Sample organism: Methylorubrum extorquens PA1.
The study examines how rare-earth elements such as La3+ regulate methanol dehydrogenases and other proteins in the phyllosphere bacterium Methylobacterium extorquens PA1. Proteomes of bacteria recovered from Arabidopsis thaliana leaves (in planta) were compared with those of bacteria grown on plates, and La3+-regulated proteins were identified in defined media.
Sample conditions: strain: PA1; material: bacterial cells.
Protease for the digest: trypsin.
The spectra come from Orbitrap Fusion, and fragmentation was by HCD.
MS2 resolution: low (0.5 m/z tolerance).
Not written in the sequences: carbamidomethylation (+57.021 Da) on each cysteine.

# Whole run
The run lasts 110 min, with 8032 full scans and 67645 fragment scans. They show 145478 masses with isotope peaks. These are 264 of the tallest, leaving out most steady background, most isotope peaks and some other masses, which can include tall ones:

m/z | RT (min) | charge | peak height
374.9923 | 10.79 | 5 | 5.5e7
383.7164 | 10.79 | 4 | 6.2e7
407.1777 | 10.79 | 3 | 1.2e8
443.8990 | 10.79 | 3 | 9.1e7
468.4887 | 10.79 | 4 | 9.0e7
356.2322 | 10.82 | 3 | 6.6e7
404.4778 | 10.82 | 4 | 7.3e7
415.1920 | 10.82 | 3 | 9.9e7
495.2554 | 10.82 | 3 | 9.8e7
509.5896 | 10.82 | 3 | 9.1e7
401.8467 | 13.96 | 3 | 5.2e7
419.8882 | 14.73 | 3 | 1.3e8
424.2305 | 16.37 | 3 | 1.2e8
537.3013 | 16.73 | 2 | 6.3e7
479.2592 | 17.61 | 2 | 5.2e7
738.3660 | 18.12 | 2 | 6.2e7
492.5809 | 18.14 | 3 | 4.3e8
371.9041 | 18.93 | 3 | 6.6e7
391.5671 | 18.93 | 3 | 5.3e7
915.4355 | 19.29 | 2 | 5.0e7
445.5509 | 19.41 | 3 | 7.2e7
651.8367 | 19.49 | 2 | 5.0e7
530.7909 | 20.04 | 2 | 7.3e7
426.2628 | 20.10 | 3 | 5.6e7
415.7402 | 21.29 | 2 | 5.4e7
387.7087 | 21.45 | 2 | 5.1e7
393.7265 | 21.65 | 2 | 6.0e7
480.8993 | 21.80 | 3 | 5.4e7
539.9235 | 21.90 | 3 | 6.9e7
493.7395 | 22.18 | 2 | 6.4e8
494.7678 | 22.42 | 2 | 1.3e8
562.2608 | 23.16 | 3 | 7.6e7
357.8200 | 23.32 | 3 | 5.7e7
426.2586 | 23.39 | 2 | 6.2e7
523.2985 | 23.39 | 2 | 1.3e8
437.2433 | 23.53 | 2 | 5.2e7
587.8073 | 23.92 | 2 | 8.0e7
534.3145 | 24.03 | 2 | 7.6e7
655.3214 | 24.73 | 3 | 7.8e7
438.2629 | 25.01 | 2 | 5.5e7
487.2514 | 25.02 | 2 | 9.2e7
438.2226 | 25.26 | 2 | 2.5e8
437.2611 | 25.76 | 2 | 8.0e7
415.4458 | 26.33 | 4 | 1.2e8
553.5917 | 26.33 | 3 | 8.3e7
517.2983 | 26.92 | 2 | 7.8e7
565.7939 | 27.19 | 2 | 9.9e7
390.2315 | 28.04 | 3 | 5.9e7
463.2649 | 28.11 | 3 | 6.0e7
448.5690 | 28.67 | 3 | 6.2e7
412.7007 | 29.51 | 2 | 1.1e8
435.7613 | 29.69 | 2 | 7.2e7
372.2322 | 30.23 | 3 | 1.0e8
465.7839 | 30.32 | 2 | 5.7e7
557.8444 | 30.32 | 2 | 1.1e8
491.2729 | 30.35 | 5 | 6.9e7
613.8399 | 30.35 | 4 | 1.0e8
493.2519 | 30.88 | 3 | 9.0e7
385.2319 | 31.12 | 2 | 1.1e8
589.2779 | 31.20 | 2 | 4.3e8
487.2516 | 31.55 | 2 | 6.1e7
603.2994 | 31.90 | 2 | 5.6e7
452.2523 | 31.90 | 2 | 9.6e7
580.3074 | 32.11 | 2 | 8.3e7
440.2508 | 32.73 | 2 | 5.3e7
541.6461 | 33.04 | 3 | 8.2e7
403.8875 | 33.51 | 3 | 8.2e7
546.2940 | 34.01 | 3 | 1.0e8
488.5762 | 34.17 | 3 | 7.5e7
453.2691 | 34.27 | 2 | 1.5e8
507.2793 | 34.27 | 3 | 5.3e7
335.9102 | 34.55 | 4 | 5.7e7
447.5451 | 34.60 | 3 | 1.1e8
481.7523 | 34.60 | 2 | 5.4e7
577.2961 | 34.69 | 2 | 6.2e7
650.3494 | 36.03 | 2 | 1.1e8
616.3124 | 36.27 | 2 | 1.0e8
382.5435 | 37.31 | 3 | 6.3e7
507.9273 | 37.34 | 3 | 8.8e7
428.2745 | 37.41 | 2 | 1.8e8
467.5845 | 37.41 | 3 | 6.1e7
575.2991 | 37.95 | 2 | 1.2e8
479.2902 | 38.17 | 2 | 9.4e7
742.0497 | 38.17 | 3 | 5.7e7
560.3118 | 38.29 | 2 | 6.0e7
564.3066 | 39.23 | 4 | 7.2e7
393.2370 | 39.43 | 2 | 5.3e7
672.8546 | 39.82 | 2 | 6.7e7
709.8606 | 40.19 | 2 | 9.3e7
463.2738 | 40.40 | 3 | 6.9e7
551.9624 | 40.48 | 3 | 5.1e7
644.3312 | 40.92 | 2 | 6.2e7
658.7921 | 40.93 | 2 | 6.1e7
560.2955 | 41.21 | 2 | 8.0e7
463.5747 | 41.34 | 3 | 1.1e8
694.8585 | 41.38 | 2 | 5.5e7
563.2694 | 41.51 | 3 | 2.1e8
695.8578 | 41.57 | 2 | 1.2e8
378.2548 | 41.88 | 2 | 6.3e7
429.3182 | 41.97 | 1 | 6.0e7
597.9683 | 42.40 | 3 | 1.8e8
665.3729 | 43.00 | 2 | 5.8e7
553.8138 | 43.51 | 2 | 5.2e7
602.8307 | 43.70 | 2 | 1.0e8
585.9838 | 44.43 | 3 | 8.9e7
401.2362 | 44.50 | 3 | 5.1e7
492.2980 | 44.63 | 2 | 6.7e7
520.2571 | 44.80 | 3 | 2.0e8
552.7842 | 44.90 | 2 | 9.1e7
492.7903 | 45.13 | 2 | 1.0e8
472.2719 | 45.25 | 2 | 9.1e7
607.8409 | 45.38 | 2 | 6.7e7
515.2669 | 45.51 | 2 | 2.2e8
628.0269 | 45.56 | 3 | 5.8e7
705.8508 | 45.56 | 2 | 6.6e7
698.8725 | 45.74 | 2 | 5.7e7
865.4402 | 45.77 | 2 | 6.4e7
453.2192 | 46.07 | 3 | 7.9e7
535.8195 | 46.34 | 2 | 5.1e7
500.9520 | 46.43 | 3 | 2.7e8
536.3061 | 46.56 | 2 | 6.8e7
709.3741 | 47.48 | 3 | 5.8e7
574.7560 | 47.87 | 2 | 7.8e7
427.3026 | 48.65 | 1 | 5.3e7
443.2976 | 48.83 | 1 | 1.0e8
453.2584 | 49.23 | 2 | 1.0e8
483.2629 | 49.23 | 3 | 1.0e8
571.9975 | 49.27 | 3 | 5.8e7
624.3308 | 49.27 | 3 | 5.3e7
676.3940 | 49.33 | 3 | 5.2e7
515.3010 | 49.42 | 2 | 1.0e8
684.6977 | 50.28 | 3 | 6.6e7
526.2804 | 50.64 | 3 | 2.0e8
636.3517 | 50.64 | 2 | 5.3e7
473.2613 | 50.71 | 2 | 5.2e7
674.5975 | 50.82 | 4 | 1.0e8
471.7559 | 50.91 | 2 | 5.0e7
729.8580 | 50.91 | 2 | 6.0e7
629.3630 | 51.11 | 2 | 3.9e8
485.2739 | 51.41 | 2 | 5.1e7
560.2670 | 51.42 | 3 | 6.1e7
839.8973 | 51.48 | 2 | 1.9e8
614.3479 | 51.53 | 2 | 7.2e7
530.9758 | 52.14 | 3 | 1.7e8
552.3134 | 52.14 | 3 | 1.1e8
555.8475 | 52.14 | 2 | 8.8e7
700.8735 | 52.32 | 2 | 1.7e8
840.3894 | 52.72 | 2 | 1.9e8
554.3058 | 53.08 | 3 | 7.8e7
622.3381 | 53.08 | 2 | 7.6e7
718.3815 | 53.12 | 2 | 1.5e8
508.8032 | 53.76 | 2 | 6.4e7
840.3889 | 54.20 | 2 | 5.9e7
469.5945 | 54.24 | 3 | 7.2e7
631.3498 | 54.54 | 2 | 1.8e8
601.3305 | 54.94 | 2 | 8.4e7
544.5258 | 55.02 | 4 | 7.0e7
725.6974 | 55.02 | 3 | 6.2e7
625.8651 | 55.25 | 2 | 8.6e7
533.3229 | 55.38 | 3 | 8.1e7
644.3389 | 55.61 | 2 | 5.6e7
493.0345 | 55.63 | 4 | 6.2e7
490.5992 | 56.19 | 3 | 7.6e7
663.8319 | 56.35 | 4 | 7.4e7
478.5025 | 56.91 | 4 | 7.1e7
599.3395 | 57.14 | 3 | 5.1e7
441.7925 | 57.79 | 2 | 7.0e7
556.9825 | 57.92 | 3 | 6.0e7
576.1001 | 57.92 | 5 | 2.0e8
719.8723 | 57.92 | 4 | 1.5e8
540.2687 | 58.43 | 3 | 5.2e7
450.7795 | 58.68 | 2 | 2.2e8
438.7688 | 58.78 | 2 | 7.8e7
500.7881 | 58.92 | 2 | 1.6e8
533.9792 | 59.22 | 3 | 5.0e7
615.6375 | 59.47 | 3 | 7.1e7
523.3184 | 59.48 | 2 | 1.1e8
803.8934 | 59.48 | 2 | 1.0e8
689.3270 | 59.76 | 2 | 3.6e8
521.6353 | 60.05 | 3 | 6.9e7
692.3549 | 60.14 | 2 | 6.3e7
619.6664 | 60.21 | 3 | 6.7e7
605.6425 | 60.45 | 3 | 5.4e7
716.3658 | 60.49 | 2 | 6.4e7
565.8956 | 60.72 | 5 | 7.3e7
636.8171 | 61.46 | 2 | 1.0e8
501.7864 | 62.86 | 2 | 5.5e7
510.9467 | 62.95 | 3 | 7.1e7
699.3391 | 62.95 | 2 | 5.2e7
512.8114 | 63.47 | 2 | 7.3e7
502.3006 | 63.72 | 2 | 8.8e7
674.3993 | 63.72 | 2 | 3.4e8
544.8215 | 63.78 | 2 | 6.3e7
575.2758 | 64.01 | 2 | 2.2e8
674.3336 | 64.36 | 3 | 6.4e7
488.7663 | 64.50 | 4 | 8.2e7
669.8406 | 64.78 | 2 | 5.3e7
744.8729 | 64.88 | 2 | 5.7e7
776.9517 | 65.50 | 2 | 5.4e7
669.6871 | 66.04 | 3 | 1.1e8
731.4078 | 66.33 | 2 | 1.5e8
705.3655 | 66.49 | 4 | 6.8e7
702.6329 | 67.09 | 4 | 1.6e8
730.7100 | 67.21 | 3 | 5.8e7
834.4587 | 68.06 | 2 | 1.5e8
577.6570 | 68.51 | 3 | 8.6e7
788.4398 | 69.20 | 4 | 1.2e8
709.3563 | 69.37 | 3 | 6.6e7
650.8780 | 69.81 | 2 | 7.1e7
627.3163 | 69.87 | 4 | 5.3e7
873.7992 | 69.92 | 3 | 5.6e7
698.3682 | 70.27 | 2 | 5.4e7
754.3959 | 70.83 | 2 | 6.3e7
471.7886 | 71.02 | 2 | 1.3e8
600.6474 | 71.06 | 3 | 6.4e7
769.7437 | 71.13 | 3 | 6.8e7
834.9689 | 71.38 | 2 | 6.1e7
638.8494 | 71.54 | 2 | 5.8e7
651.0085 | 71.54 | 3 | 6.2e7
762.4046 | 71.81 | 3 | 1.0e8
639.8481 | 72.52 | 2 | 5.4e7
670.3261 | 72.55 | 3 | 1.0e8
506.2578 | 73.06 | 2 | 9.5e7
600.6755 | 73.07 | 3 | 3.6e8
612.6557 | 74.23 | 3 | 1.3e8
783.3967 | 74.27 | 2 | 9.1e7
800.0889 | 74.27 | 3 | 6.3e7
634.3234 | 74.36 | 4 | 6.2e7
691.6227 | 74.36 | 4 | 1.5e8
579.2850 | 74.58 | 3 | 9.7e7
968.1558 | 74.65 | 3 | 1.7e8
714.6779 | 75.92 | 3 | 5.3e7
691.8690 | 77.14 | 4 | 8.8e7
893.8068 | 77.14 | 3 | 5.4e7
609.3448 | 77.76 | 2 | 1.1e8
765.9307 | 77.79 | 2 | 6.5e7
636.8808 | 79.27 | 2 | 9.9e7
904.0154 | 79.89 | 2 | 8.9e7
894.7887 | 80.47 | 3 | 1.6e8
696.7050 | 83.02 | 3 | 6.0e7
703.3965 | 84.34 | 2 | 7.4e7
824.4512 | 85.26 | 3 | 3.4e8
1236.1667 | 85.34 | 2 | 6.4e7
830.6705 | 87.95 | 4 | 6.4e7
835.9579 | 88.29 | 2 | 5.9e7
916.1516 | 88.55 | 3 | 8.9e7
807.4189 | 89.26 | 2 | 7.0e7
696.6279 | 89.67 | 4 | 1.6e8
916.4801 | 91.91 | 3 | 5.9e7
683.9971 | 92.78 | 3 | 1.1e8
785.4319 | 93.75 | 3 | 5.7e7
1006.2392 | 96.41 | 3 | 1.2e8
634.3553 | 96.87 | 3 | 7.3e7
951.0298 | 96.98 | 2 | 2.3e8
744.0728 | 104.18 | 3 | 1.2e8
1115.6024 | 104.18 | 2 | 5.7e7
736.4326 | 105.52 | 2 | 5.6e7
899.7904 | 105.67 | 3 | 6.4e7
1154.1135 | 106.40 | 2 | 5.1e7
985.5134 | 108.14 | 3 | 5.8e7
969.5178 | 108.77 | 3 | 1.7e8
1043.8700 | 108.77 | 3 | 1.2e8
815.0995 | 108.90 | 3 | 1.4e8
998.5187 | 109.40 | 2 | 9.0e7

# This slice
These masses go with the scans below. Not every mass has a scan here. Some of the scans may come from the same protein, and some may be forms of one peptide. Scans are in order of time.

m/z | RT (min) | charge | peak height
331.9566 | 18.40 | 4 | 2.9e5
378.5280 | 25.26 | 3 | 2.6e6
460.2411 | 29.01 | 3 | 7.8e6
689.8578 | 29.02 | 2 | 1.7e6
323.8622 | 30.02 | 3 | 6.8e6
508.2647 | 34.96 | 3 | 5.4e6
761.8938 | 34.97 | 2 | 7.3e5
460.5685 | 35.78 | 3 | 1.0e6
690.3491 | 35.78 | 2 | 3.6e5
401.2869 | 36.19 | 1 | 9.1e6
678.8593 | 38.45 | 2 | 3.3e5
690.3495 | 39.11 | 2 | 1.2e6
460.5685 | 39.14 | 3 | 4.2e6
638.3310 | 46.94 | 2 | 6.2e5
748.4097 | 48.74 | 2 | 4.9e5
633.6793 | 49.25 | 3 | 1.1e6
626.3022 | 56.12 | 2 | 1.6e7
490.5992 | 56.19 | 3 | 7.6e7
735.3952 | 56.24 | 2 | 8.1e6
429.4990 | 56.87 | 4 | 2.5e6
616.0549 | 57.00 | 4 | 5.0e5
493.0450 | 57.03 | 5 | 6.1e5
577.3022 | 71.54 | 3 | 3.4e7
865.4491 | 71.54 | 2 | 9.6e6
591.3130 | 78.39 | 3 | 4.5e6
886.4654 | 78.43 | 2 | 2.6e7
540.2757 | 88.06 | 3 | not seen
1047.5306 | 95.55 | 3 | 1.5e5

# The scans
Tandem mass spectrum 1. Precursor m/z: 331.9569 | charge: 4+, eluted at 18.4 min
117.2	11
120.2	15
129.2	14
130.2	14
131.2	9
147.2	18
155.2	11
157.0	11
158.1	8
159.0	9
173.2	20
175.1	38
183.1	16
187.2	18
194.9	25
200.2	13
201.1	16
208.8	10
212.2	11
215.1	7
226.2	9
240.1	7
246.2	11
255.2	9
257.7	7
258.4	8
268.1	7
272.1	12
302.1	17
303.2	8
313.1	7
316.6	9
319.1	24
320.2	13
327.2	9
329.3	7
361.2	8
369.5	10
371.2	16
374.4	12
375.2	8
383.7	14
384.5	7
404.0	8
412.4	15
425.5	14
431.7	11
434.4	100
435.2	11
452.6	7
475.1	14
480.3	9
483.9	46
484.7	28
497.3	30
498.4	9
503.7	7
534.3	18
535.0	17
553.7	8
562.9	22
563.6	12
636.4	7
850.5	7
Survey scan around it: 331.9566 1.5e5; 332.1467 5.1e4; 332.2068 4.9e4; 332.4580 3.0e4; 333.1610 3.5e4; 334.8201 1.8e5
Fragment annotation:
m/z 175.1: y1 +R
m/z 272.1: y2 +P
m/z 497.3: y4 +PK
m/z 383.7: y6(2+) +LR
m/z 434.4: y7(2+) +T
m/z 483.9: y8(2+) +V
m/z 534.3: y9(2+) +T
m/z 562.9: y10(2+) +G
m/z 201.1: b2 +LS
m/z 258.4: b3 +G
m/z 255.2: y2-NH3
m/z 480.3: y4-NH3
m/z 636.4: y5-NH3
m/z 850.5: y7-NH3
m/z 183.1: b2-H2O
m/z 240.1: b3-H2O
m/z 173.2: a2
m/z 498.4: y4 iso1
Putative peptide: LSGTVTLRPKPR
Confidence: very strong, 99%

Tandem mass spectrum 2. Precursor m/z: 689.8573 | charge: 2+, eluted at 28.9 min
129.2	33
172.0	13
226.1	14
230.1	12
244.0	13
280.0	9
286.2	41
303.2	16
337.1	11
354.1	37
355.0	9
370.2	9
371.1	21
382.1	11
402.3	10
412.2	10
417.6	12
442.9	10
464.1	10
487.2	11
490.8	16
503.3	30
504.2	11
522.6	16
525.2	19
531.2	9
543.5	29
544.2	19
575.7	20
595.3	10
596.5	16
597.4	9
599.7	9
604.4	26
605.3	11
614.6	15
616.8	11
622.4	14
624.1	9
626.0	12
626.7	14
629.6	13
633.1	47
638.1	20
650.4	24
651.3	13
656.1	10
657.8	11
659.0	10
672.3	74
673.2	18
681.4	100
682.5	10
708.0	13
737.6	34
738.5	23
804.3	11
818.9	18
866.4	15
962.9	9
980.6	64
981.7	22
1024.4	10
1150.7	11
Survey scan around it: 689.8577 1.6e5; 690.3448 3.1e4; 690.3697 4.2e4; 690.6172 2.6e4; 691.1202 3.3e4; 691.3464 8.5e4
Fragment annotation:
m/z 303.2: y2 +RK
m/z 402.3: y3 +V
m/z 503.3: y4 +T
m/z 650.4: y5 +F
m/z 737.6: y6 +S
m/z 866.4: y7 +E
m/z 980.6: y8 +N
m/z 490.8: y8(2+)
m/z 1150.7: y10 +GL
m/z 604.4: y11(2+) +G
m/z 633.1: y12(2+) +G
m/z 172.0: b2 +NG
m/z 286.2: b4 +GG
m/z 129.2: y1-H2O
m/z 504.2: y4 iso1
m/z 651.3: y5 iso1
m/z 981.7: y8 iso1
Putative peptide: NGGGLNESFTVRK
Confidence: very strong, 99%

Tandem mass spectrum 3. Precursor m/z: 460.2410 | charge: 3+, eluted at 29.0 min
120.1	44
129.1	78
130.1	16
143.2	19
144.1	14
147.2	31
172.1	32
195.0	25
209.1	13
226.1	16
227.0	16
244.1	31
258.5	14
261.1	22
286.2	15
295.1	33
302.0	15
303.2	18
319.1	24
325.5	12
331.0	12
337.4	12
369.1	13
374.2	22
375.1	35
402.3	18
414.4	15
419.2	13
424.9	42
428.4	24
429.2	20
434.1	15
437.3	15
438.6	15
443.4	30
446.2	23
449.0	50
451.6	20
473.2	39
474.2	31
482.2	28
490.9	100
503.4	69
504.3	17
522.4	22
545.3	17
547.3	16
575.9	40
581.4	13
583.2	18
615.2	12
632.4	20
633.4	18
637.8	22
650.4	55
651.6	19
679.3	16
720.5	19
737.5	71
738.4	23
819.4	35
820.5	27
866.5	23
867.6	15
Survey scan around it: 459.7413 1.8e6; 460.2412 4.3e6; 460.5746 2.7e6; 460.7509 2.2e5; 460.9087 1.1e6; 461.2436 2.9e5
Same neutral mass as scan 2, in a different charge state and at about the same time. The peaks in common include that scan's b2, y2, y3, y4, y5, y6, y7 and y8(2+).
Fragment annotation:
m/z 147.2: y1 +K
m/z 303.2: y2 +R
m/z 402.3: y3 +V
m/z 503.4: y4 +T
m/z 650.4: y5 +F
m/z 737.5: y6 +S
m/z 866.5: y7 +E
m/z 490.9: y8(2+) +N
m/z 547.3: y9(2+) +L
m/z 575.9: y10(2+) +G
m/z 172.1: b2 +NG
m/z 129.1: y1-H2O
m/z 632.4: y5-H2O
m/z 286.2: b4 or y2-NH3
m/z 120.1: F immonium
m/z 504.3: y4 iso1
m/z 651.6: y5 iso1
m/z 738.4: y6 iso1
m/z 867.6: y7 iso1
Putative peptide: NGGGLNESFTVRK
Confidence: very strong, 99%

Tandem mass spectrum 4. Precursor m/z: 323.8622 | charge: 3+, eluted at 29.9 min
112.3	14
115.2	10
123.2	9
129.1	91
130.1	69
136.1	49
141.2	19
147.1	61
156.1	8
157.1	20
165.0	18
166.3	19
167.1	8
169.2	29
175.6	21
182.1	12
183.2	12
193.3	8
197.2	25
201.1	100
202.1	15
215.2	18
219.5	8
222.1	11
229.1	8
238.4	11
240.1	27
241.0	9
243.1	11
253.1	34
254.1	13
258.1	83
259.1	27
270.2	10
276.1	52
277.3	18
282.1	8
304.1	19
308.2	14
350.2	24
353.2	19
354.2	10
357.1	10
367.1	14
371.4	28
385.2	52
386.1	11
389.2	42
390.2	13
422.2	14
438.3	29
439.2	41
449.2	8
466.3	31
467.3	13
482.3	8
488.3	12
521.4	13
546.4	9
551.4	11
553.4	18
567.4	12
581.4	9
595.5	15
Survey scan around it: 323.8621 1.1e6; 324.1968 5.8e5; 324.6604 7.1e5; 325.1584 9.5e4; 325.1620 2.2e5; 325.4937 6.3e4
Fragment annotation: none made
Putative peptide: no reliable match

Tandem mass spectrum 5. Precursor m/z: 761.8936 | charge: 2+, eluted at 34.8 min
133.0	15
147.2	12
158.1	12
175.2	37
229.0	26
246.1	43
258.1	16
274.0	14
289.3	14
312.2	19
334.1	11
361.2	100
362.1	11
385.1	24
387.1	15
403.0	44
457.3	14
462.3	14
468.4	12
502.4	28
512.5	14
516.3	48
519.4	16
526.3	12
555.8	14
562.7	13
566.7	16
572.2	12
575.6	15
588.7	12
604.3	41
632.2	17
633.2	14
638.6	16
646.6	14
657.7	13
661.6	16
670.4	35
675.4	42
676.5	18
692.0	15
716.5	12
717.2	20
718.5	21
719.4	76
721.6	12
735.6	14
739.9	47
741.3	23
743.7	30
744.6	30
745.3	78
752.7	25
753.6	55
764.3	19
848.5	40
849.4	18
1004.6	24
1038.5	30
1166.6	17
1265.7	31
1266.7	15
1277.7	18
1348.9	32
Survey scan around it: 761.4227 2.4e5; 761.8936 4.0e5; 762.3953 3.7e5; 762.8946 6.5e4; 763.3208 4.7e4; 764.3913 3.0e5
Fragment annotation:
m/z 175.2: y1 +R
m/z 246.1: y2 +A
m/z 519.4: y4 +CI
m/z 675.4: y6 +GV
m/z 403.0: y7(2+) +E
m/z 1038.5: y9 +AY
m/z 1166.6: y10 +Q
m/z 1265.7: y11 +V
m/z 258.1: b2 +TR
m/z 719.4: b6
m/z 848.5: b7 +E
m/z 1004.6: b9 +GV
m/z 1277.7: b11 +CI
m/z 158.1: y1-NH3
m/z 502.4: y4-NH3
m/z 468.4: b4-NH3
m/z 457.3: a4
m/z 676.5: y6 iso1
m/z 849.4: b7 iso1
m/z 1266.7: y11 iso1
Putative peptide: TRVQAYEGVCIAR
Confidence: very strong, 99%

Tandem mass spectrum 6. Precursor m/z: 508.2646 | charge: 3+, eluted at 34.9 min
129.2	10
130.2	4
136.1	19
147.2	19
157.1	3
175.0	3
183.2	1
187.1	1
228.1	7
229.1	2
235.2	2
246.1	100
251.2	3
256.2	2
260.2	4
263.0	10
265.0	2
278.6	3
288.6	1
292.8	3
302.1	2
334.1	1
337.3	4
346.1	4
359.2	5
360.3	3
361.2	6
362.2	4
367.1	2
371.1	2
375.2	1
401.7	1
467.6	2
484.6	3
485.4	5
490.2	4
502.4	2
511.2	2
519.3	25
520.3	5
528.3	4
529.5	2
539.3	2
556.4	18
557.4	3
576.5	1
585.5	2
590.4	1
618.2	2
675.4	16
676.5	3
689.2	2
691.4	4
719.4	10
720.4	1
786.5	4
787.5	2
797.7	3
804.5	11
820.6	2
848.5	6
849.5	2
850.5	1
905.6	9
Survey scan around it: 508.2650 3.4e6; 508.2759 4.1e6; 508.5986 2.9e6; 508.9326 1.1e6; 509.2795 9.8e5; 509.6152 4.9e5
Same neutral mass as scan 5, at another charge and at about the same time. Recurring here: scan 5's b6, b7, y1, y2, y4 and y6.
Fragment annotation:
m/z 175.0: y1 +R
m/z 246.1: y2 +A
m/z 359.2: y3 +I
m/z 519.3: y4 +C
m/z 260.2: y4(2+)
m/z 675.4: y6 +GV
m/z 804.5: y7 +E
m/z 485.4: b4
m/z 556.4: b5 +A
m/z 719.4: b6 +Y
m/z 848.5: b7 +E
m/z 905.6: b8 +G
m/z 157.1: y1-H2O
m/z 228.1: y2-H2O
m/z 786.5: y7-H2O
m/z 136.1: Y immonium
m/z 520.3: y4 iso1
m/z 557.4: b5 iso1
m/z 676.5: y6 iso1
m/z 720.4: b6 iso1
m/z 787.5: y7-H2O iso1
m/z 849.5: b7 iso1
Putative peptide: TRVQAYEGVCIAR
Confidence: very strong, 99%

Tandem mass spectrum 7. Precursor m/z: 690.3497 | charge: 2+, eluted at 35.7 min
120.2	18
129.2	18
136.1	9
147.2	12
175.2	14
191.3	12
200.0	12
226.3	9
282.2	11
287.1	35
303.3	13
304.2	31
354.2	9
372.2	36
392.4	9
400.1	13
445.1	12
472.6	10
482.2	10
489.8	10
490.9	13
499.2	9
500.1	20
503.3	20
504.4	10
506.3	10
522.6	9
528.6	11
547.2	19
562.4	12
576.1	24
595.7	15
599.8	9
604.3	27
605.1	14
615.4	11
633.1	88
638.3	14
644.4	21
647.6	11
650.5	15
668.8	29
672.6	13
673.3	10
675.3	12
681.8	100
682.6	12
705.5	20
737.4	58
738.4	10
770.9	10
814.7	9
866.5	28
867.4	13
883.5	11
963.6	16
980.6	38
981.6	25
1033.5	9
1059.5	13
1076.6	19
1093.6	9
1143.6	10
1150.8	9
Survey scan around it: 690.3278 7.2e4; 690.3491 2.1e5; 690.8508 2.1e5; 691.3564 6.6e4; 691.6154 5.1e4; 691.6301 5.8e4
Against scan 3, this peptide measures about 0.98 Da heavier. Shared peaks include scan 3's y1, y2, y4, y5, y6, y7 and y8(2+).
Fragment annotation:
m/z 147.2: y1 +K
m/z 303.3: y2 +R
m/z 503.3: y4 +TV
m/z 650.5: y5 +F
m/z 737.4: y6 +S
m/z 866.5: y7 +E
m/z 980.6: y8 +N
m/z 490.9: y8(2+)
m/z 1093.6: y9 +L
m/z 604.3: y11(2+) +GG
m/z 633.1: y12(2+) +G
m/z 287.1: b4
m/z 400.1: b5 +L
m/z 129.2: y1-H2O
m/z 1076.6: y9-NH3
m/z 1059.5: b11-H2O
m/z 372.2: a5
m/z 738.4: y6 iso1
m/z 867.4: y7 iso1
m/z 981.6: y8 iso1
Putative peptide: N[Deamidated]GGGLNESFTVRK
Confidence: very strong, 98%

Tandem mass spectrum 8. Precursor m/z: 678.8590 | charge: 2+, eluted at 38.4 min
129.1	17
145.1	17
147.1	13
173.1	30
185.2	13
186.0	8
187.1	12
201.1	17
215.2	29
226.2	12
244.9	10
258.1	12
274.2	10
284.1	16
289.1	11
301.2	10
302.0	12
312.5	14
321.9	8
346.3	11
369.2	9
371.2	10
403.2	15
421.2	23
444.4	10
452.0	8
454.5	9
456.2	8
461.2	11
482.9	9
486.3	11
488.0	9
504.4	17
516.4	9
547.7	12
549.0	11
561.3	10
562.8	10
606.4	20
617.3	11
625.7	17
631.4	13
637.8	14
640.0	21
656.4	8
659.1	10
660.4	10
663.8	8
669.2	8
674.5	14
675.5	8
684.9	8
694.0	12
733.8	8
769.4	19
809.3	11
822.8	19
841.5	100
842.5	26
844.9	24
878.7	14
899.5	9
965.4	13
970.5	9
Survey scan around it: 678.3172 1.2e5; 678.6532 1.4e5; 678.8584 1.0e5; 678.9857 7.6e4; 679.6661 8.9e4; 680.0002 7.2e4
Fragment annotation:
m/z 631.4: y6
m/z 841.5: y8 +PL
m/z 970.5: y9 +E
m/z 215.2: b2 +IT
m/z 371.2: y4-NH3
m/z 369.2: b4-H2O
m/z 187.1: a2
m/z 516.4: y5 or b5
m/z 842.5: y8 iso1
Putative peptide: ITTAEPLDQAAAR
Confidence: strong, 90%

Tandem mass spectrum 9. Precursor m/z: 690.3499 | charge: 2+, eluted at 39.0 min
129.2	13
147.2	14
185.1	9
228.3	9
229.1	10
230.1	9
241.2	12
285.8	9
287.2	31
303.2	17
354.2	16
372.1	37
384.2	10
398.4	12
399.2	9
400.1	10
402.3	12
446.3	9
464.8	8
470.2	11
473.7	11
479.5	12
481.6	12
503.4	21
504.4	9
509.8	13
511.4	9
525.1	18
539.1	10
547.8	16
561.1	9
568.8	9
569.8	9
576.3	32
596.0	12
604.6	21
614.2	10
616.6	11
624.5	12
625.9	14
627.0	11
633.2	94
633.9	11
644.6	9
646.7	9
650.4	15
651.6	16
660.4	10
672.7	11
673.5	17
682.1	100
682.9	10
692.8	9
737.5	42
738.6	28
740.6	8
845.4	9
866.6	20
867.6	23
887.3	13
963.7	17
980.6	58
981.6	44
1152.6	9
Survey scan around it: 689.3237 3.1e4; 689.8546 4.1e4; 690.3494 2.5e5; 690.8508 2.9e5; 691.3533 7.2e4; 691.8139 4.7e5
Same precursor as scan 7, but 3 min later. Recurring here: that scan's y2, y4, y5, y6, y7, y8, y11(2+) and y12(2+).
Fragment annotation:
m/z 147.2: y1 +K
m/z 303.2: y2 +R
m/z 402.3: y3 +V
m/z 503.4: y4 +T
m/z 650.4: y5 +F
m/z 737.5: y6 +S
m/z 866.6: y7 +E
m/z 980.6: y8 +N
m/z 576.3: y10(2+) +GL
m/z 604.6: y11(2+) +G
m/z 633.2: y12(2+) +G
m/z 230.1: b3 +N[Deamidated]GG
m/z 287.2: b4 +G
m/z 400.1: b5 +L
m/z 129.2: y1-H2O
m/z 504.4: y4 iso1
m/z 981.6: y8 iso1
Putative peptide: N[Deamidated]GGGLNESFTVRK
Confidence: strong, 95%

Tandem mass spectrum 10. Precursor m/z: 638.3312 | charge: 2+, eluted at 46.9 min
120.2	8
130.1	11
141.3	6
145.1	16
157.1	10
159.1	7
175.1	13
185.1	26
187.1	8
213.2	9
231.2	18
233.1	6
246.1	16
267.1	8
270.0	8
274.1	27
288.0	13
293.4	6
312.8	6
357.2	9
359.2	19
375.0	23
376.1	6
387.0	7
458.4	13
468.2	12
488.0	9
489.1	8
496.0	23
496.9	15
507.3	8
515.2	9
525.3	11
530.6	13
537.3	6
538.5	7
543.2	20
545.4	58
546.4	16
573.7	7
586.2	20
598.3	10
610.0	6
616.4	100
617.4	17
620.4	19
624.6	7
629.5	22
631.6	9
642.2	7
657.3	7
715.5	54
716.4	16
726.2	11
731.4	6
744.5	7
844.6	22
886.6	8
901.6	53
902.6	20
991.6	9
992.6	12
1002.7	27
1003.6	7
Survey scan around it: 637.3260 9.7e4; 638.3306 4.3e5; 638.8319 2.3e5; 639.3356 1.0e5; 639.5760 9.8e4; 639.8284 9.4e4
Fragment annotation:
m/z 175.1: y1 +R
m/z 359.2: y3 +LA
m/z 458.4: y4 +V
m/z 545.4: y5 +S
m/z 616.4: y6 +A
m/z 715.5: y7 +V
m/z 844.6: y8 +E
m/z 901.6: y9 +G
m/z 1002.7: y10 +T
m/z 145.1: b2 +SG
m/z 274.1: b3 +E
m/z 375.0: b4 +T
m/z 731.4: b8
m/z 157.1: y1-H2O
m/z 598.3: y6-H2O
m/z 357.2: b4-H2O
m/z 543.2: b6-H2O
m/z 642.2: b7-H2O
m/z 246.1: y2 or a3
m/z 629.5: precursor-H2O(2+)
m/z 376.1: b4 iso1
m/z 546.4: y5 iso1
m/z 617.4: y6 iso1
m/z 716.4: y7 iso1
m/z 902.6: y9 iso1
m/z 1003.6: y10 iso1
Putative peptide: SGETGEVASVLAR
Confidence: very strong, 99%

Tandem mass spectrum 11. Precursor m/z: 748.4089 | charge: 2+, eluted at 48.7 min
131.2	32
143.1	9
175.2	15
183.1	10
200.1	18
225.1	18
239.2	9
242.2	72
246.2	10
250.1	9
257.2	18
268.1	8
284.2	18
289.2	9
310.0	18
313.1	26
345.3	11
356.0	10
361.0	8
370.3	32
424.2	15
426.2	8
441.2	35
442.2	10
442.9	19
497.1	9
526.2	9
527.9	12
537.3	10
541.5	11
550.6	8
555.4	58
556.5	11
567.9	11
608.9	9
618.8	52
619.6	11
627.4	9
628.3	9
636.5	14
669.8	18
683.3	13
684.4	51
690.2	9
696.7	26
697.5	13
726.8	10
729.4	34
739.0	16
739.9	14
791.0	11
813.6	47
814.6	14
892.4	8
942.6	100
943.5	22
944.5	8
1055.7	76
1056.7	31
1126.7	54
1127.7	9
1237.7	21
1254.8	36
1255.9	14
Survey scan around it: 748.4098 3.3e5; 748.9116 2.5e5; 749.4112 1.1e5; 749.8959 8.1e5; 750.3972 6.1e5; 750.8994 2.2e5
Fragment annotation:
m/z 175.2: y1 +R
m/z 246.2: y2 +A
m/z 345.3: y3 +V
m/z 555.4: y5 +PI
m/z 684.4: y6 +E
m/z 813.6: y7 +E
m/z 942.6: y8 +E
m/z 1055.7: y9 +I
m/z 1126.7: y10 +A
m/z 1254.8: y11 +Q
m/z 242.2: b2 +LQ
m/z 370.3: b3 +Q
m/z 441.2: b4 +A
m/z 1237.7: y11-NH3
m/z 225.1: b2-NH3
m/z 424.2: b4-NH3
m/z 537.3: b5-NH3
m/z 442.2: b4 iso1
m/z 556.5: y5 iso1
m/z 814.6: y7 iso1
m/z 943.5: y8 iso1
m/z 1056.7: y9 iso1
m/z 1127.7: y10 iso1
m/z 1255.9: y11 iso1
Putative peptide: LQQAIEEEPIVAR
Confidence: very strong, 99%

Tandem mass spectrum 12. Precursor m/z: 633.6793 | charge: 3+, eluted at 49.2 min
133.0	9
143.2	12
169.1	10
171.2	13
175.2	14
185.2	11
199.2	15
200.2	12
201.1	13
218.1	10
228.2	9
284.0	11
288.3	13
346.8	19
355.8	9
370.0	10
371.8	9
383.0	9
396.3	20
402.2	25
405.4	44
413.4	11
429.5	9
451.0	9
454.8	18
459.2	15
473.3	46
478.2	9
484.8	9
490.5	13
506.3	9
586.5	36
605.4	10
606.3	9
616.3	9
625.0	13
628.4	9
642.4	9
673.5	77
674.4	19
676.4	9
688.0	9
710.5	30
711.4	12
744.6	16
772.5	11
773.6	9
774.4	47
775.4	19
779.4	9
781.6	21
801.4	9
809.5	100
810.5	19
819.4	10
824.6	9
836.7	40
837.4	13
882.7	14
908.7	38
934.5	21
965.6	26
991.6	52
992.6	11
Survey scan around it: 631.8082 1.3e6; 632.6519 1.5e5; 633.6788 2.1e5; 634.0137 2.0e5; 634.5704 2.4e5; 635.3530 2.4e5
Fragment annotation:
m/z 175.2: y1 +R
m/z 288.3: y2 +L
m/z 402.2: y3 +N
m/z 473.3: y4 +A
m/z 586.5: y5 +L
m/z 673.5: y6 +S
m/z 774.4: y7 +T
m/z 934.5: y8 +C
m/z 991.6: y9 +G
m/z 710.5: b7
m/z 355.8: b7(2+)
m/z 809.5: b8 +V
m/z 405.4: b8(2+)
m/z 908.7: b9 +V
m/z 454.8: b9(2+)
m/z 965.6: b10 +G
m/z 674.4: y6 iso1
m/z 711.4: b7 iso1
m/z 775.4: y7 iso1
m/z 810.5: b8 iso1
m/z 992.6: y9 iso1
Putative peptide: AQARPVSVVGCTSLANLR
Confidence: very strong, 99%

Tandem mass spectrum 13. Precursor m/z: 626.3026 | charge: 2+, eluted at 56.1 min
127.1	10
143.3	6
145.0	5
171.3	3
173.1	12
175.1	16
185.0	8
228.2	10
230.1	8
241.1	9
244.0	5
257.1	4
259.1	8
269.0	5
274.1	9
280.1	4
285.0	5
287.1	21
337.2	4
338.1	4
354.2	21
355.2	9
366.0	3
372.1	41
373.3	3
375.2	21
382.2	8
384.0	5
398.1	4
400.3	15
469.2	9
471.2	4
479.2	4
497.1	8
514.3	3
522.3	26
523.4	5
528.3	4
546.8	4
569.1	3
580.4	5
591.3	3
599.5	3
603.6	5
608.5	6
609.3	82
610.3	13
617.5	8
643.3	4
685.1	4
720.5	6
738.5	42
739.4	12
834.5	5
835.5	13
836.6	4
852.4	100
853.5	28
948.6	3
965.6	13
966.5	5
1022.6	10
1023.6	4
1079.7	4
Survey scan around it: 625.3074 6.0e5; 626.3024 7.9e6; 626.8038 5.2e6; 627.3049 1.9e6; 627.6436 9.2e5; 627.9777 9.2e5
Against scan 7, this peptide measures about 128.09 Da lighter. Shared peaks include scan 7's b4 and b5. Moved by the same mass: scan 7's y2 to 175.1 (y1 here), y4 to 375.2 (y3 here), y5 to 522.3 (y4 here), y6 to 609.3 (y5 here), y7 to 738.5 (y6 here).
Fragment annotation:
m/z 175.1: y1 +R
m/z 274.1: y2 +V
m/z 375.2: y3 +T
m/z 522.3: y4 +F
m/z 609.3: y5 +S
m/z 738.5: y6 +E
m/z 852.4: y7 +N
m/z 965.6: y8 +L
m/z 1022.6: y9 +G
m/z 1079.7: y10 +G
m/z 569.1: y11(2+) +G
m/z 173.1: b2 +N[Deamidated]G
m/z 230.1: b3 +G
m/z 287.1: b4 +G
m/z 400.3: b5 +L
m/z 514.3: b6 +N
m/z 643.3: b7 +E
m/z 591.3: y5-H2O
m/z 720.5: y6-H2O
m/z 834.5: y7-H2O
m/z 835.5: y7-NH3
m/z 948.6: y8-NH3
m/z 269.0: b4-H2O
m/z 382.2: b5-H2O
m/z 497.1: b6-NH3
m/z 145.0: a2
m/z 259.1: a4
m/z 372.1: a5
m/z 617.5: precursor-H2O(2+)
m/z 523.4: y4 iso1
m/z 610.3: y5 iso1
m/z 739.4: y6 iso1
m/z 836.6: y7-NH3 iso1
m/z 853.5: y7 iso1
m/z 966.5: y8 iso1
m/z 1023.6: y9 iso1
Putative peptide: N[Deamidated]GGGLNESFTVR
Confidence: very strong, 99%

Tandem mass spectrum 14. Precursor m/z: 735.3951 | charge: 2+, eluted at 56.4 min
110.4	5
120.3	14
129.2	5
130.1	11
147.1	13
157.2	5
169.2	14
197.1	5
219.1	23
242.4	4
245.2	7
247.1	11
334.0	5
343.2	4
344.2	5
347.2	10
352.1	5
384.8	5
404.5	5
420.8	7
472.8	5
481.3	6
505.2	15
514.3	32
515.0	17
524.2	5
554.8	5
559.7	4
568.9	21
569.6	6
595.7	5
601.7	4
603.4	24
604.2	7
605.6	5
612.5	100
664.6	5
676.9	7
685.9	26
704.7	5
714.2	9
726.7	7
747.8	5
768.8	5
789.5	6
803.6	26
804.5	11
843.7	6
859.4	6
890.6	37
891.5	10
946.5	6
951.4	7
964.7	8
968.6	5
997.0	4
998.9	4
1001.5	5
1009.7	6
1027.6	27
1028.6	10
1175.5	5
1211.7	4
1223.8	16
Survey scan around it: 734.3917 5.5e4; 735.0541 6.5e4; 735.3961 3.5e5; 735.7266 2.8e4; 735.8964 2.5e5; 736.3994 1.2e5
Fragment annotation:
m/z 147.1: y1 +K
m/z 347.2: y3 +SI
m/z 803.6: y7
m/z 890.6: y8 +S
m/z 1027.6: y9 +H
m/z 514.3: y9(2+)
m/z 1223.8: y11 +PV
m/z 612.5: y11(2+)
m/z 685.9: y12(2+) +F
m/z 247.1: b2 +VF
m/z 344.2: b3 +P
m/z 129.2: y1-H2O
m/z 130.1: y1-NH3
m/z 242.4: y2-H2O
m/z 603.4: y11-H2O(2+)
m/z 219.1: a2
m/z 505.2: y9-H2O(2+) or b9(2+)
m/z 120.3: F immonium
m/z 804.5: y7 iso1
m/z 891.5: y8 iso1
m/z 1028.6: y9 iso1
Putative peptide: VFPVHSPMIDSIK
Confidence: very strong, 99%

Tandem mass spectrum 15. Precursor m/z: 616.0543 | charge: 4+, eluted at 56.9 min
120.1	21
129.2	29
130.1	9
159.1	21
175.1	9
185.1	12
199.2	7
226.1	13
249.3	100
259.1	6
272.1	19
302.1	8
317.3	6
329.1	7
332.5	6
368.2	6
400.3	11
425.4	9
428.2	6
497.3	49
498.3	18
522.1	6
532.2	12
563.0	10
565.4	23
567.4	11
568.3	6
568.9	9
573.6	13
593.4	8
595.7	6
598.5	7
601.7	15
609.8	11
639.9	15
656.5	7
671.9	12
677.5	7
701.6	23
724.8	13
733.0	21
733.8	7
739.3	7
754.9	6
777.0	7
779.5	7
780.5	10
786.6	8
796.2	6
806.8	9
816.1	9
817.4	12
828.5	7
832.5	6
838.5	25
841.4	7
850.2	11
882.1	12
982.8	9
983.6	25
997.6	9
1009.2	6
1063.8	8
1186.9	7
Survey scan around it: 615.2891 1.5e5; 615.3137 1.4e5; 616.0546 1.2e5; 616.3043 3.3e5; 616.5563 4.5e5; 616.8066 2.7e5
Fragment annotation:
m/z 175.1: y1 +R
m/z 272.1: y2 +P
m/z 400.3: y3 +K
m/z 497.3: y4 +P
m/z 249.3: y4(2+)
m/z 838.5: y7 +PED
m/z 639.9: y11(2+)
m/z 733.0: y12(2+) +W
m/z 806.8: y13(2+) +F
m/z 259.1: b5(2+)
m/z 779.5: b7 +FD
m/z 850.2: b8 +A
m/z 997.6: b9 +F
m/z 982.8: b17(2+)
m/z 185.1: b2-H2O
m/z 428.2: b4-H2O
m/z 739.3: b13-H2O(2+)
m/z 532.2: y9(2+) or y13-H2O(3+)
m/z 120.1: F immonium
m/z 159.1: W immonium
m/z 498.3: y4 iso1
Putative peptide: AMKDAFDAFWSQPKPEDPKPR
Confidence: very strong, 99%

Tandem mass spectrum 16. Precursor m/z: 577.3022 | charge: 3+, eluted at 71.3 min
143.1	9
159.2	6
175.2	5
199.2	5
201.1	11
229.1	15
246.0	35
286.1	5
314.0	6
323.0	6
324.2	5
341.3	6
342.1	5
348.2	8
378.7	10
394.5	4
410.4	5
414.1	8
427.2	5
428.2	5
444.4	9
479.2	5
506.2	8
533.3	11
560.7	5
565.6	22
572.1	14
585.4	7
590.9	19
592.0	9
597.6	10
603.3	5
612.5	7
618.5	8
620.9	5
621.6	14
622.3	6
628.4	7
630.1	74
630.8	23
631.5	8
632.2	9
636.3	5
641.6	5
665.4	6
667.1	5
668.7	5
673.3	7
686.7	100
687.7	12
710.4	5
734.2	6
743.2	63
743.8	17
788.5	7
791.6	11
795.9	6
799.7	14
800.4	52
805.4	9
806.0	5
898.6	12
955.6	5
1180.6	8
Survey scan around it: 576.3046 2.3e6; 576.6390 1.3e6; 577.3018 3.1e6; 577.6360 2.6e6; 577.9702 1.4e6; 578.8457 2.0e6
Fragment annotation:
m/z 175.2: y1 +R
m/z 603.3: y5
m/z 565.6: y9(2+)
m/z 630.1: y10(2+) +E
m/z 686.7: y11(2+) +I
m/z 800.4: y13(2+) +NI
m/z 342.1: b3-NH3
m/z 229.1: b2-NH3 or y2-NH3
m/z 246.0: b2 or y2
m/z 743.2: y12(2+) or b12(2+)
Putative peptide: MNIIEQLEREEVAR
Confidence: very strong, 99%

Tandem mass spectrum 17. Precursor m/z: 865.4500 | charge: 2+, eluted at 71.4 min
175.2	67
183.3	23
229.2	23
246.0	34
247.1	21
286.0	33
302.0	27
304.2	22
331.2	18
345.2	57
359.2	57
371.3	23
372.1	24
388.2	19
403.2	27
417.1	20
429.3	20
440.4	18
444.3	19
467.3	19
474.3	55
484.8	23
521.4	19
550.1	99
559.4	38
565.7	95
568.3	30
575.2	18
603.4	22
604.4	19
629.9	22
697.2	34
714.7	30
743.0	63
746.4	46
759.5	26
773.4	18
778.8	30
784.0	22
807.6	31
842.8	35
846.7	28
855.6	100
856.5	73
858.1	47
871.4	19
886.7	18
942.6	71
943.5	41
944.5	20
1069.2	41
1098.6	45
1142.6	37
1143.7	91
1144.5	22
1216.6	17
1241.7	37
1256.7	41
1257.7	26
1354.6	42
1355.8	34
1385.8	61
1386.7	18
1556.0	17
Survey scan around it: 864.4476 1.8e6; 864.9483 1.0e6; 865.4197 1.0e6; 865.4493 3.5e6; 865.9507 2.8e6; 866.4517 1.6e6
The same neutral mass as scan 16, in a different charge state and at about the same time. Shared peaks include that scan's y1, y5, y9(2+) and y10(2+).
Fragment annotation:
m/z 175.2: y1 +R
m/z 345.2: y3 +VA
m/z 474.3: y4 +E
m/z 603.4: y5 +E
m/z 759.5: y6 +R
m/z 565.7: y9(2+) +QLE
m/z 629.9: y10(2+) +E
m/z 359.2: b3 +MNI
m/z 1256.7: b10
m/z 1385.8: b11 +E
m/z 1556.0: b13 +VA
m/z 871.4: y7-NH3
m/z 331.2: a3
m/z 444.3: a4
m/z 229.2: b2-NH3 or y2-NH3
m/z 246.0: b2 or y2
m/z 743.0: y12(2+) or b12(2+)
m/z 1257.7: b10 iso1
m/z 1386.7: b11 iso1
Putative peptide: MNIIEQLEREEVAR
Confidence: very strong, 99%

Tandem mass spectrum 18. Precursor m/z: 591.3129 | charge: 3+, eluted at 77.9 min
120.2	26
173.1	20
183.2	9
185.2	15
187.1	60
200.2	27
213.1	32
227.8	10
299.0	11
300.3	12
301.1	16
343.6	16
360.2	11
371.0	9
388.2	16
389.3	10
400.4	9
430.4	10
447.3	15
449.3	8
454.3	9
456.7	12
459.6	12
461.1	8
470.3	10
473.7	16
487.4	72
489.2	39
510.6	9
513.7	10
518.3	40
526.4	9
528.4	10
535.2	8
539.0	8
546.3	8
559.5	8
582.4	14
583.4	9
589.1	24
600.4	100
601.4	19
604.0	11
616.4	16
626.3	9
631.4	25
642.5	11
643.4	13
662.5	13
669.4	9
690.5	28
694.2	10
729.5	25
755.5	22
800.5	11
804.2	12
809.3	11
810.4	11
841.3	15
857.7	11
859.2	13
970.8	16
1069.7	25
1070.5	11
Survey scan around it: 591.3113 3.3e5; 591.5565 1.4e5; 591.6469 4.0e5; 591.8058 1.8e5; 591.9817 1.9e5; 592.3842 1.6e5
Fragment annotation:
m/z 388.2: y3 +NVR
m/z 487.4: y4 +V
m/z 600.4: y5 +I
m/z 1069.7: y10
m/z 535.2: y10(2+)
m/z 643.4: b12(2+)
m/z 470.3: y4-NH3
m/z 582.4: y5-H2O
m/z 528.4: b10-H2O(2+)
m/z 187.1: a2
m/z 800.5: y7 or b7
m/z 120.2: F immonium
m/z 601.4: y5 iso1
Putative peptide: TIPDFEPGDTVIVNVR
Confidence: strong, 90%

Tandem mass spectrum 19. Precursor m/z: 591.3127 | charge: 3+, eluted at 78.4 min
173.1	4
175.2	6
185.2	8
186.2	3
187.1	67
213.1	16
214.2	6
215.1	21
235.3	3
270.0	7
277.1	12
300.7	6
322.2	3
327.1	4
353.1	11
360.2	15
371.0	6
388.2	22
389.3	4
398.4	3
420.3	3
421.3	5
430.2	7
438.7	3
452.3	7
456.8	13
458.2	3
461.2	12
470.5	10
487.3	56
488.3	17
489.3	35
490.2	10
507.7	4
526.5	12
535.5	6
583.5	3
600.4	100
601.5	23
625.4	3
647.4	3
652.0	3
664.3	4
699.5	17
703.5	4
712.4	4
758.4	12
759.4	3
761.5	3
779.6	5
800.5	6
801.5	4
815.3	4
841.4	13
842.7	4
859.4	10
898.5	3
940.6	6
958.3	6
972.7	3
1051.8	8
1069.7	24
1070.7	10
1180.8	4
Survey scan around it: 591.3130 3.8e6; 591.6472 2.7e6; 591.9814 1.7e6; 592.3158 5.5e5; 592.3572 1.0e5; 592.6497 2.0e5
Same precursor as scan 18 and at about the same time. The peaks in common include that scan's y3, y4, y5, y10 and y10(2+).
Fragment annotation:
m/z 175.2: y1 +R
m/z 388.2: y3 +NV
m/z 487.3: y4 +V
m/z 600.4: y5 +I
m/z 300.7: y5(2+)
m/z 699.5: y6 +V
m/z 458.2: y8(2+) +DT
m/z 972.7: y9 +G
m/z 1069.7: y10 +P
m/z 535.5: y10(2+)
m/z 779.6: y14(2+)
m/z 215.1: b2 +TI
m/z 526.5: y10-H2O(2+)
m/z 187.1: a2
m/z 389.3: y3 iso1
m/z 488.3: y4 iso1
m/z 601.5: y5 iso1
m/z 1070.7: y10 iso1
Putative peptide: TIPDFEPGDTVIVNVR
Confidence: very strong, 99%

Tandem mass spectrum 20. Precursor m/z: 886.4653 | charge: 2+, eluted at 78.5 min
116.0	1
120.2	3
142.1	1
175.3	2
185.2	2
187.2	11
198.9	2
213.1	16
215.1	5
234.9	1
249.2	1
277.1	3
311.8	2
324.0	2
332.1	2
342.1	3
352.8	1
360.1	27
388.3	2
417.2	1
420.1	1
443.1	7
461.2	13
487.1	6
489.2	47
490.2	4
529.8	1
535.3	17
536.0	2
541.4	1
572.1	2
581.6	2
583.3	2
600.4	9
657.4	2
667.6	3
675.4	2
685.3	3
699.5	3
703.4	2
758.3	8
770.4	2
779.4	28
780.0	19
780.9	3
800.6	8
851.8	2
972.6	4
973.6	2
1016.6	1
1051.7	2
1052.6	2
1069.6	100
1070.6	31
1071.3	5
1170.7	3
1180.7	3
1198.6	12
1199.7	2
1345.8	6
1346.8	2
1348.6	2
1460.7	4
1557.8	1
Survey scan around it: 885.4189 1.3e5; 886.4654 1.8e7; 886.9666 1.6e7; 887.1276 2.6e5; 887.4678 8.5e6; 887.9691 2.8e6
Same neutral mass as scan 19, in a different charge state and at about the same time. Shared peaks include scan 19's b2, y3, y5, y6, y10, y10(2+) and y14(2+).
Fragment annotation:
m/z 388.3: y3 +NVR
m/z 600.4: y5 +IV
m/z 699.5: y6 +V
m/z 800.6: y7 +T
m/z 1069.6: y10 +PGD
m/z 535.3: y10(2+)
m/z 1198.6: y11 +E
m/z 1345.8: y12 +F
m/z 1460.7: y13 +D
m/z 779.4: y14(2+) +P
m/z 215.1: b2 +TI
m/z 1180.7: y11-H2O
m/z 685.3: b6-H2O
m/z 187.2: a2
m/z 120.2: F immonium
m/z 1070.6: y10 iso1
m/z 1199.7: y11 iso1
m/z 1346.8: y12 iso1
Putative peptide: TIPDFEPGDTVIVNVR
Confidence: very strong, 99%

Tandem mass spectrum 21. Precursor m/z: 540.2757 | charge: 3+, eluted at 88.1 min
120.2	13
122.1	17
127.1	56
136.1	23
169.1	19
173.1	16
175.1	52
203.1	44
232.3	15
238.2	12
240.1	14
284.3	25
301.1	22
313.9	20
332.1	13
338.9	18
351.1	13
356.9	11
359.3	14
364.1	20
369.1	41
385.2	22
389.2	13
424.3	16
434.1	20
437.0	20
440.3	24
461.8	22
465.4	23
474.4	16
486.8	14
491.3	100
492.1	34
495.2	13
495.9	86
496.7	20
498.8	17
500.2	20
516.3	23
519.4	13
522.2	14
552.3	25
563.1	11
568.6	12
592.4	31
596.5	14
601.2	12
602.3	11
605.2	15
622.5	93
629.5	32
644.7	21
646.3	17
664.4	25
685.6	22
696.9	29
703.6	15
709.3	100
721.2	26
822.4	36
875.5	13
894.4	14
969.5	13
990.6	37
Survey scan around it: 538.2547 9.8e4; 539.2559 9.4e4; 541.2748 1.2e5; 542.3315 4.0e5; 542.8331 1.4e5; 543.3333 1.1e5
Fragment annotation:
m/z 434.1: y3 +MQR
m/z 491.3: y4 +G
m/z 622.5: y5 +M
m/z 709.3: y6 +S
m/z 822.4: y7 +L
m/z 990.6: y9 +PA
m/z 495.9: y9(2+)
m/z 552.3: y10(2+) +L
m/z 644.7: y12(2+) +AL
m/z 203.1: b2 +AM
m/z 332.1: b3 +E
m/z 516.3: b5 +AL
m/z 629.5: b6 +L
m/z 364.1: b7(2+) +P
m/z 385.2: b4-H2O
m/z 175.1: y1 or a2
m/z 492.1: y4 iso1
Putative peptide: AMEALLPALSMGMQR
Confidence: very strong, 99%

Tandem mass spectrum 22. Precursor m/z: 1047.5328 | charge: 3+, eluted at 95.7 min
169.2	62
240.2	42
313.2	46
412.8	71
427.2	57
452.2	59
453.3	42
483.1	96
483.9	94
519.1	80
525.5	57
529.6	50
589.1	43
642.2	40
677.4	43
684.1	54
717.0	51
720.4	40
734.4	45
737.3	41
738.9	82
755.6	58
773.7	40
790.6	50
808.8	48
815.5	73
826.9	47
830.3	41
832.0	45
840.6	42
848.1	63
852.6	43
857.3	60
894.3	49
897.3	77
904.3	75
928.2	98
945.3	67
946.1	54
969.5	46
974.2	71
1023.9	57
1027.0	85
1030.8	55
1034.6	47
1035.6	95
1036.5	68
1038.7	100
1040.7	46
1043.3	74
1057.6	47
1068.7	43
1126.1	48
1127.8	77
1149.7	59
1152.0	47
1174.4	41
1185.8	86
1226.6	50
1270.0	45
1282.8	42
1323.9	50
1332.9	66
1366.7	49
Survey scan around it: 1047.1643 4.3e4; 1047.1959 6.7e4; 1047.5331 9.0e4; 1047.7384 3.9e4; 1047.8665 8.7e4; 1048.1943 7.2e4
Fragment annotation:
m/z 452.2: y4
m/z 815.5: y7 +FSE
m/z 1057.6: y9 +LE
m/z 1185.8: y11 +GA
m/z 1332.9: y12 +F
m/z 1023.9: y29(3+)
m/z 852.6: b9
m/z 519.1: b11(2+) +LA
m/z 1149.7: b12 +L
m/z 734.4: b15(2+) +TDT
m/z 848.1: b17(2+) +NN
Putative peptide: AAAADRQPALALTDTNNLFGALEFSEYAAK with an M+1 precursor
Confidence: strong, 90%

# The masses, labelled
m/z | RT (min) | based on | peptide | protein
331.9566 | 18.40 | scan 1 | LSGTVTLRPKPR | cheB
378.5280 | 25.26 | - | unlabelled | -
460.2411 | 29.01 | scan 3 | NGGGLNESFTVRK | rplS
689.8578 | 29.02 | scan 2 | NGGGLNESFTVRK | rplS
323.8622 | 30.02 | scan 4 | unlabelled | -
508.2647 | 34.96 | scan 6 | TRVQAYEGVCIAR | rplS
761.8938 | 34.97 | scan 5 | TRVQAYEGVCIAR | rplS
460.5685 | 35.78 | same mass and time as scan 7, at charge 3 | N[Deamidated]GGGLNESFTVRK | rplS
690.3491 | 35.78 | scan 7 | N[Deamidated]GGGLNESFTVRK | rplS
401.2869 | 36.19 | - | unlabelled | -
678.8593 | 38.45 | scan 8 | ITTAEPLDQAAAR | dnaE
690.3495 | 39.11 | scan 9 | N[Deamidated]GGGLNESFTVRK | rplS
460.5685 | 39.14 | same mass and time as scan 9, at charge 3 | N[Deamidated]GGGLNESFTVRK | rplS
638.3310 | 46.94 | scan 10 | SGETGEVASVLAR | Phosphopantetheine-binding protein (A0AAX3WDH5)
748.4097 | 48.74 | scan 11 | LQQAIEEEPIVAR | dnaE
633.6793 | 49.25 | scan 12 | AQARPVSVVGCTSLANLR | Secreted protein (A0AAX3WCR0)
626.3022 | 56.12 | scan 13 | N[Deamidated]GGGLNESFTVR | rplS
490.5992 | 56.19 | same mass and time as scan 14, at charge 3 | VFPVHSPMIDSIK | rplS
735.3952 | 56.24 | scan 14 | VFPVHSPMIDSIK | rplS
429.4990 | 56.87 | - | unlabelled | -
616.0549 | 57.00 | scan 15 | AMKDAFDAFWSQPKPEDPKPR | DUF937 domain-containing protein (A0AAX3W9V4)
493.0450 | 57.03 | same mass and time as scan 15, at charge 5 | AMKDAFDAFWSQPKPEDPKPR | DUF937 domain-containing protein (A0AAX3W9V4)
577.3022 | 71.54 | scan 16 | MNIIEQLEREEVAR | rplS
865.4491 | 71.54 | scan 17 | MNIIEQLEREEVAR | rplS
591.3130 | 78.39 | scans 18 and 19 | TIPDFEPGDTVIVNVR | rplS
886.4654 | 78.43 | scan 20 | TIPDFEPGDTVIVNVR | rplS
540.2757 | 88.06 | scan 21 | AMEALLPALSMGMQR | DUF937 domain-containing protein (A0AAX3W9V4)
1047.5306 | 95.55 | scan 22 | AAAADRQPALALTDTNNLFGALEFSEYAAK with an M+1 precursor | dnaE

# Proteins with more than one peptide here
- Scans 2, 3, 5, 6, 7, 9, 13, 14, 16, 17, 18, 19 and 20: 6 peptides of Large ribosomal subunit protein bL19 (rplS, A9W963, Methylorubrum extorquens). These scans cover residues 1-14, 18-33, 40-65 and 75-87 of its 134 residues.
- Scans 8, 11 and 22: 3 peptides of DNA polymerase III subunit alpha (dnaE, A0AAX3WHV2, Methylorubrum extorquens). These scans cover residues 34-63, 514-526 and 1088-1100 of its 1173 residues.
- Scans 15 and 21: 2 peptides of DUF937 domain-containing protein (KEC54_14620, A0AAX3W9V4, Methylorubrum extorquens). These scans cover residues 33-47 and 214-234 of its 256 residues.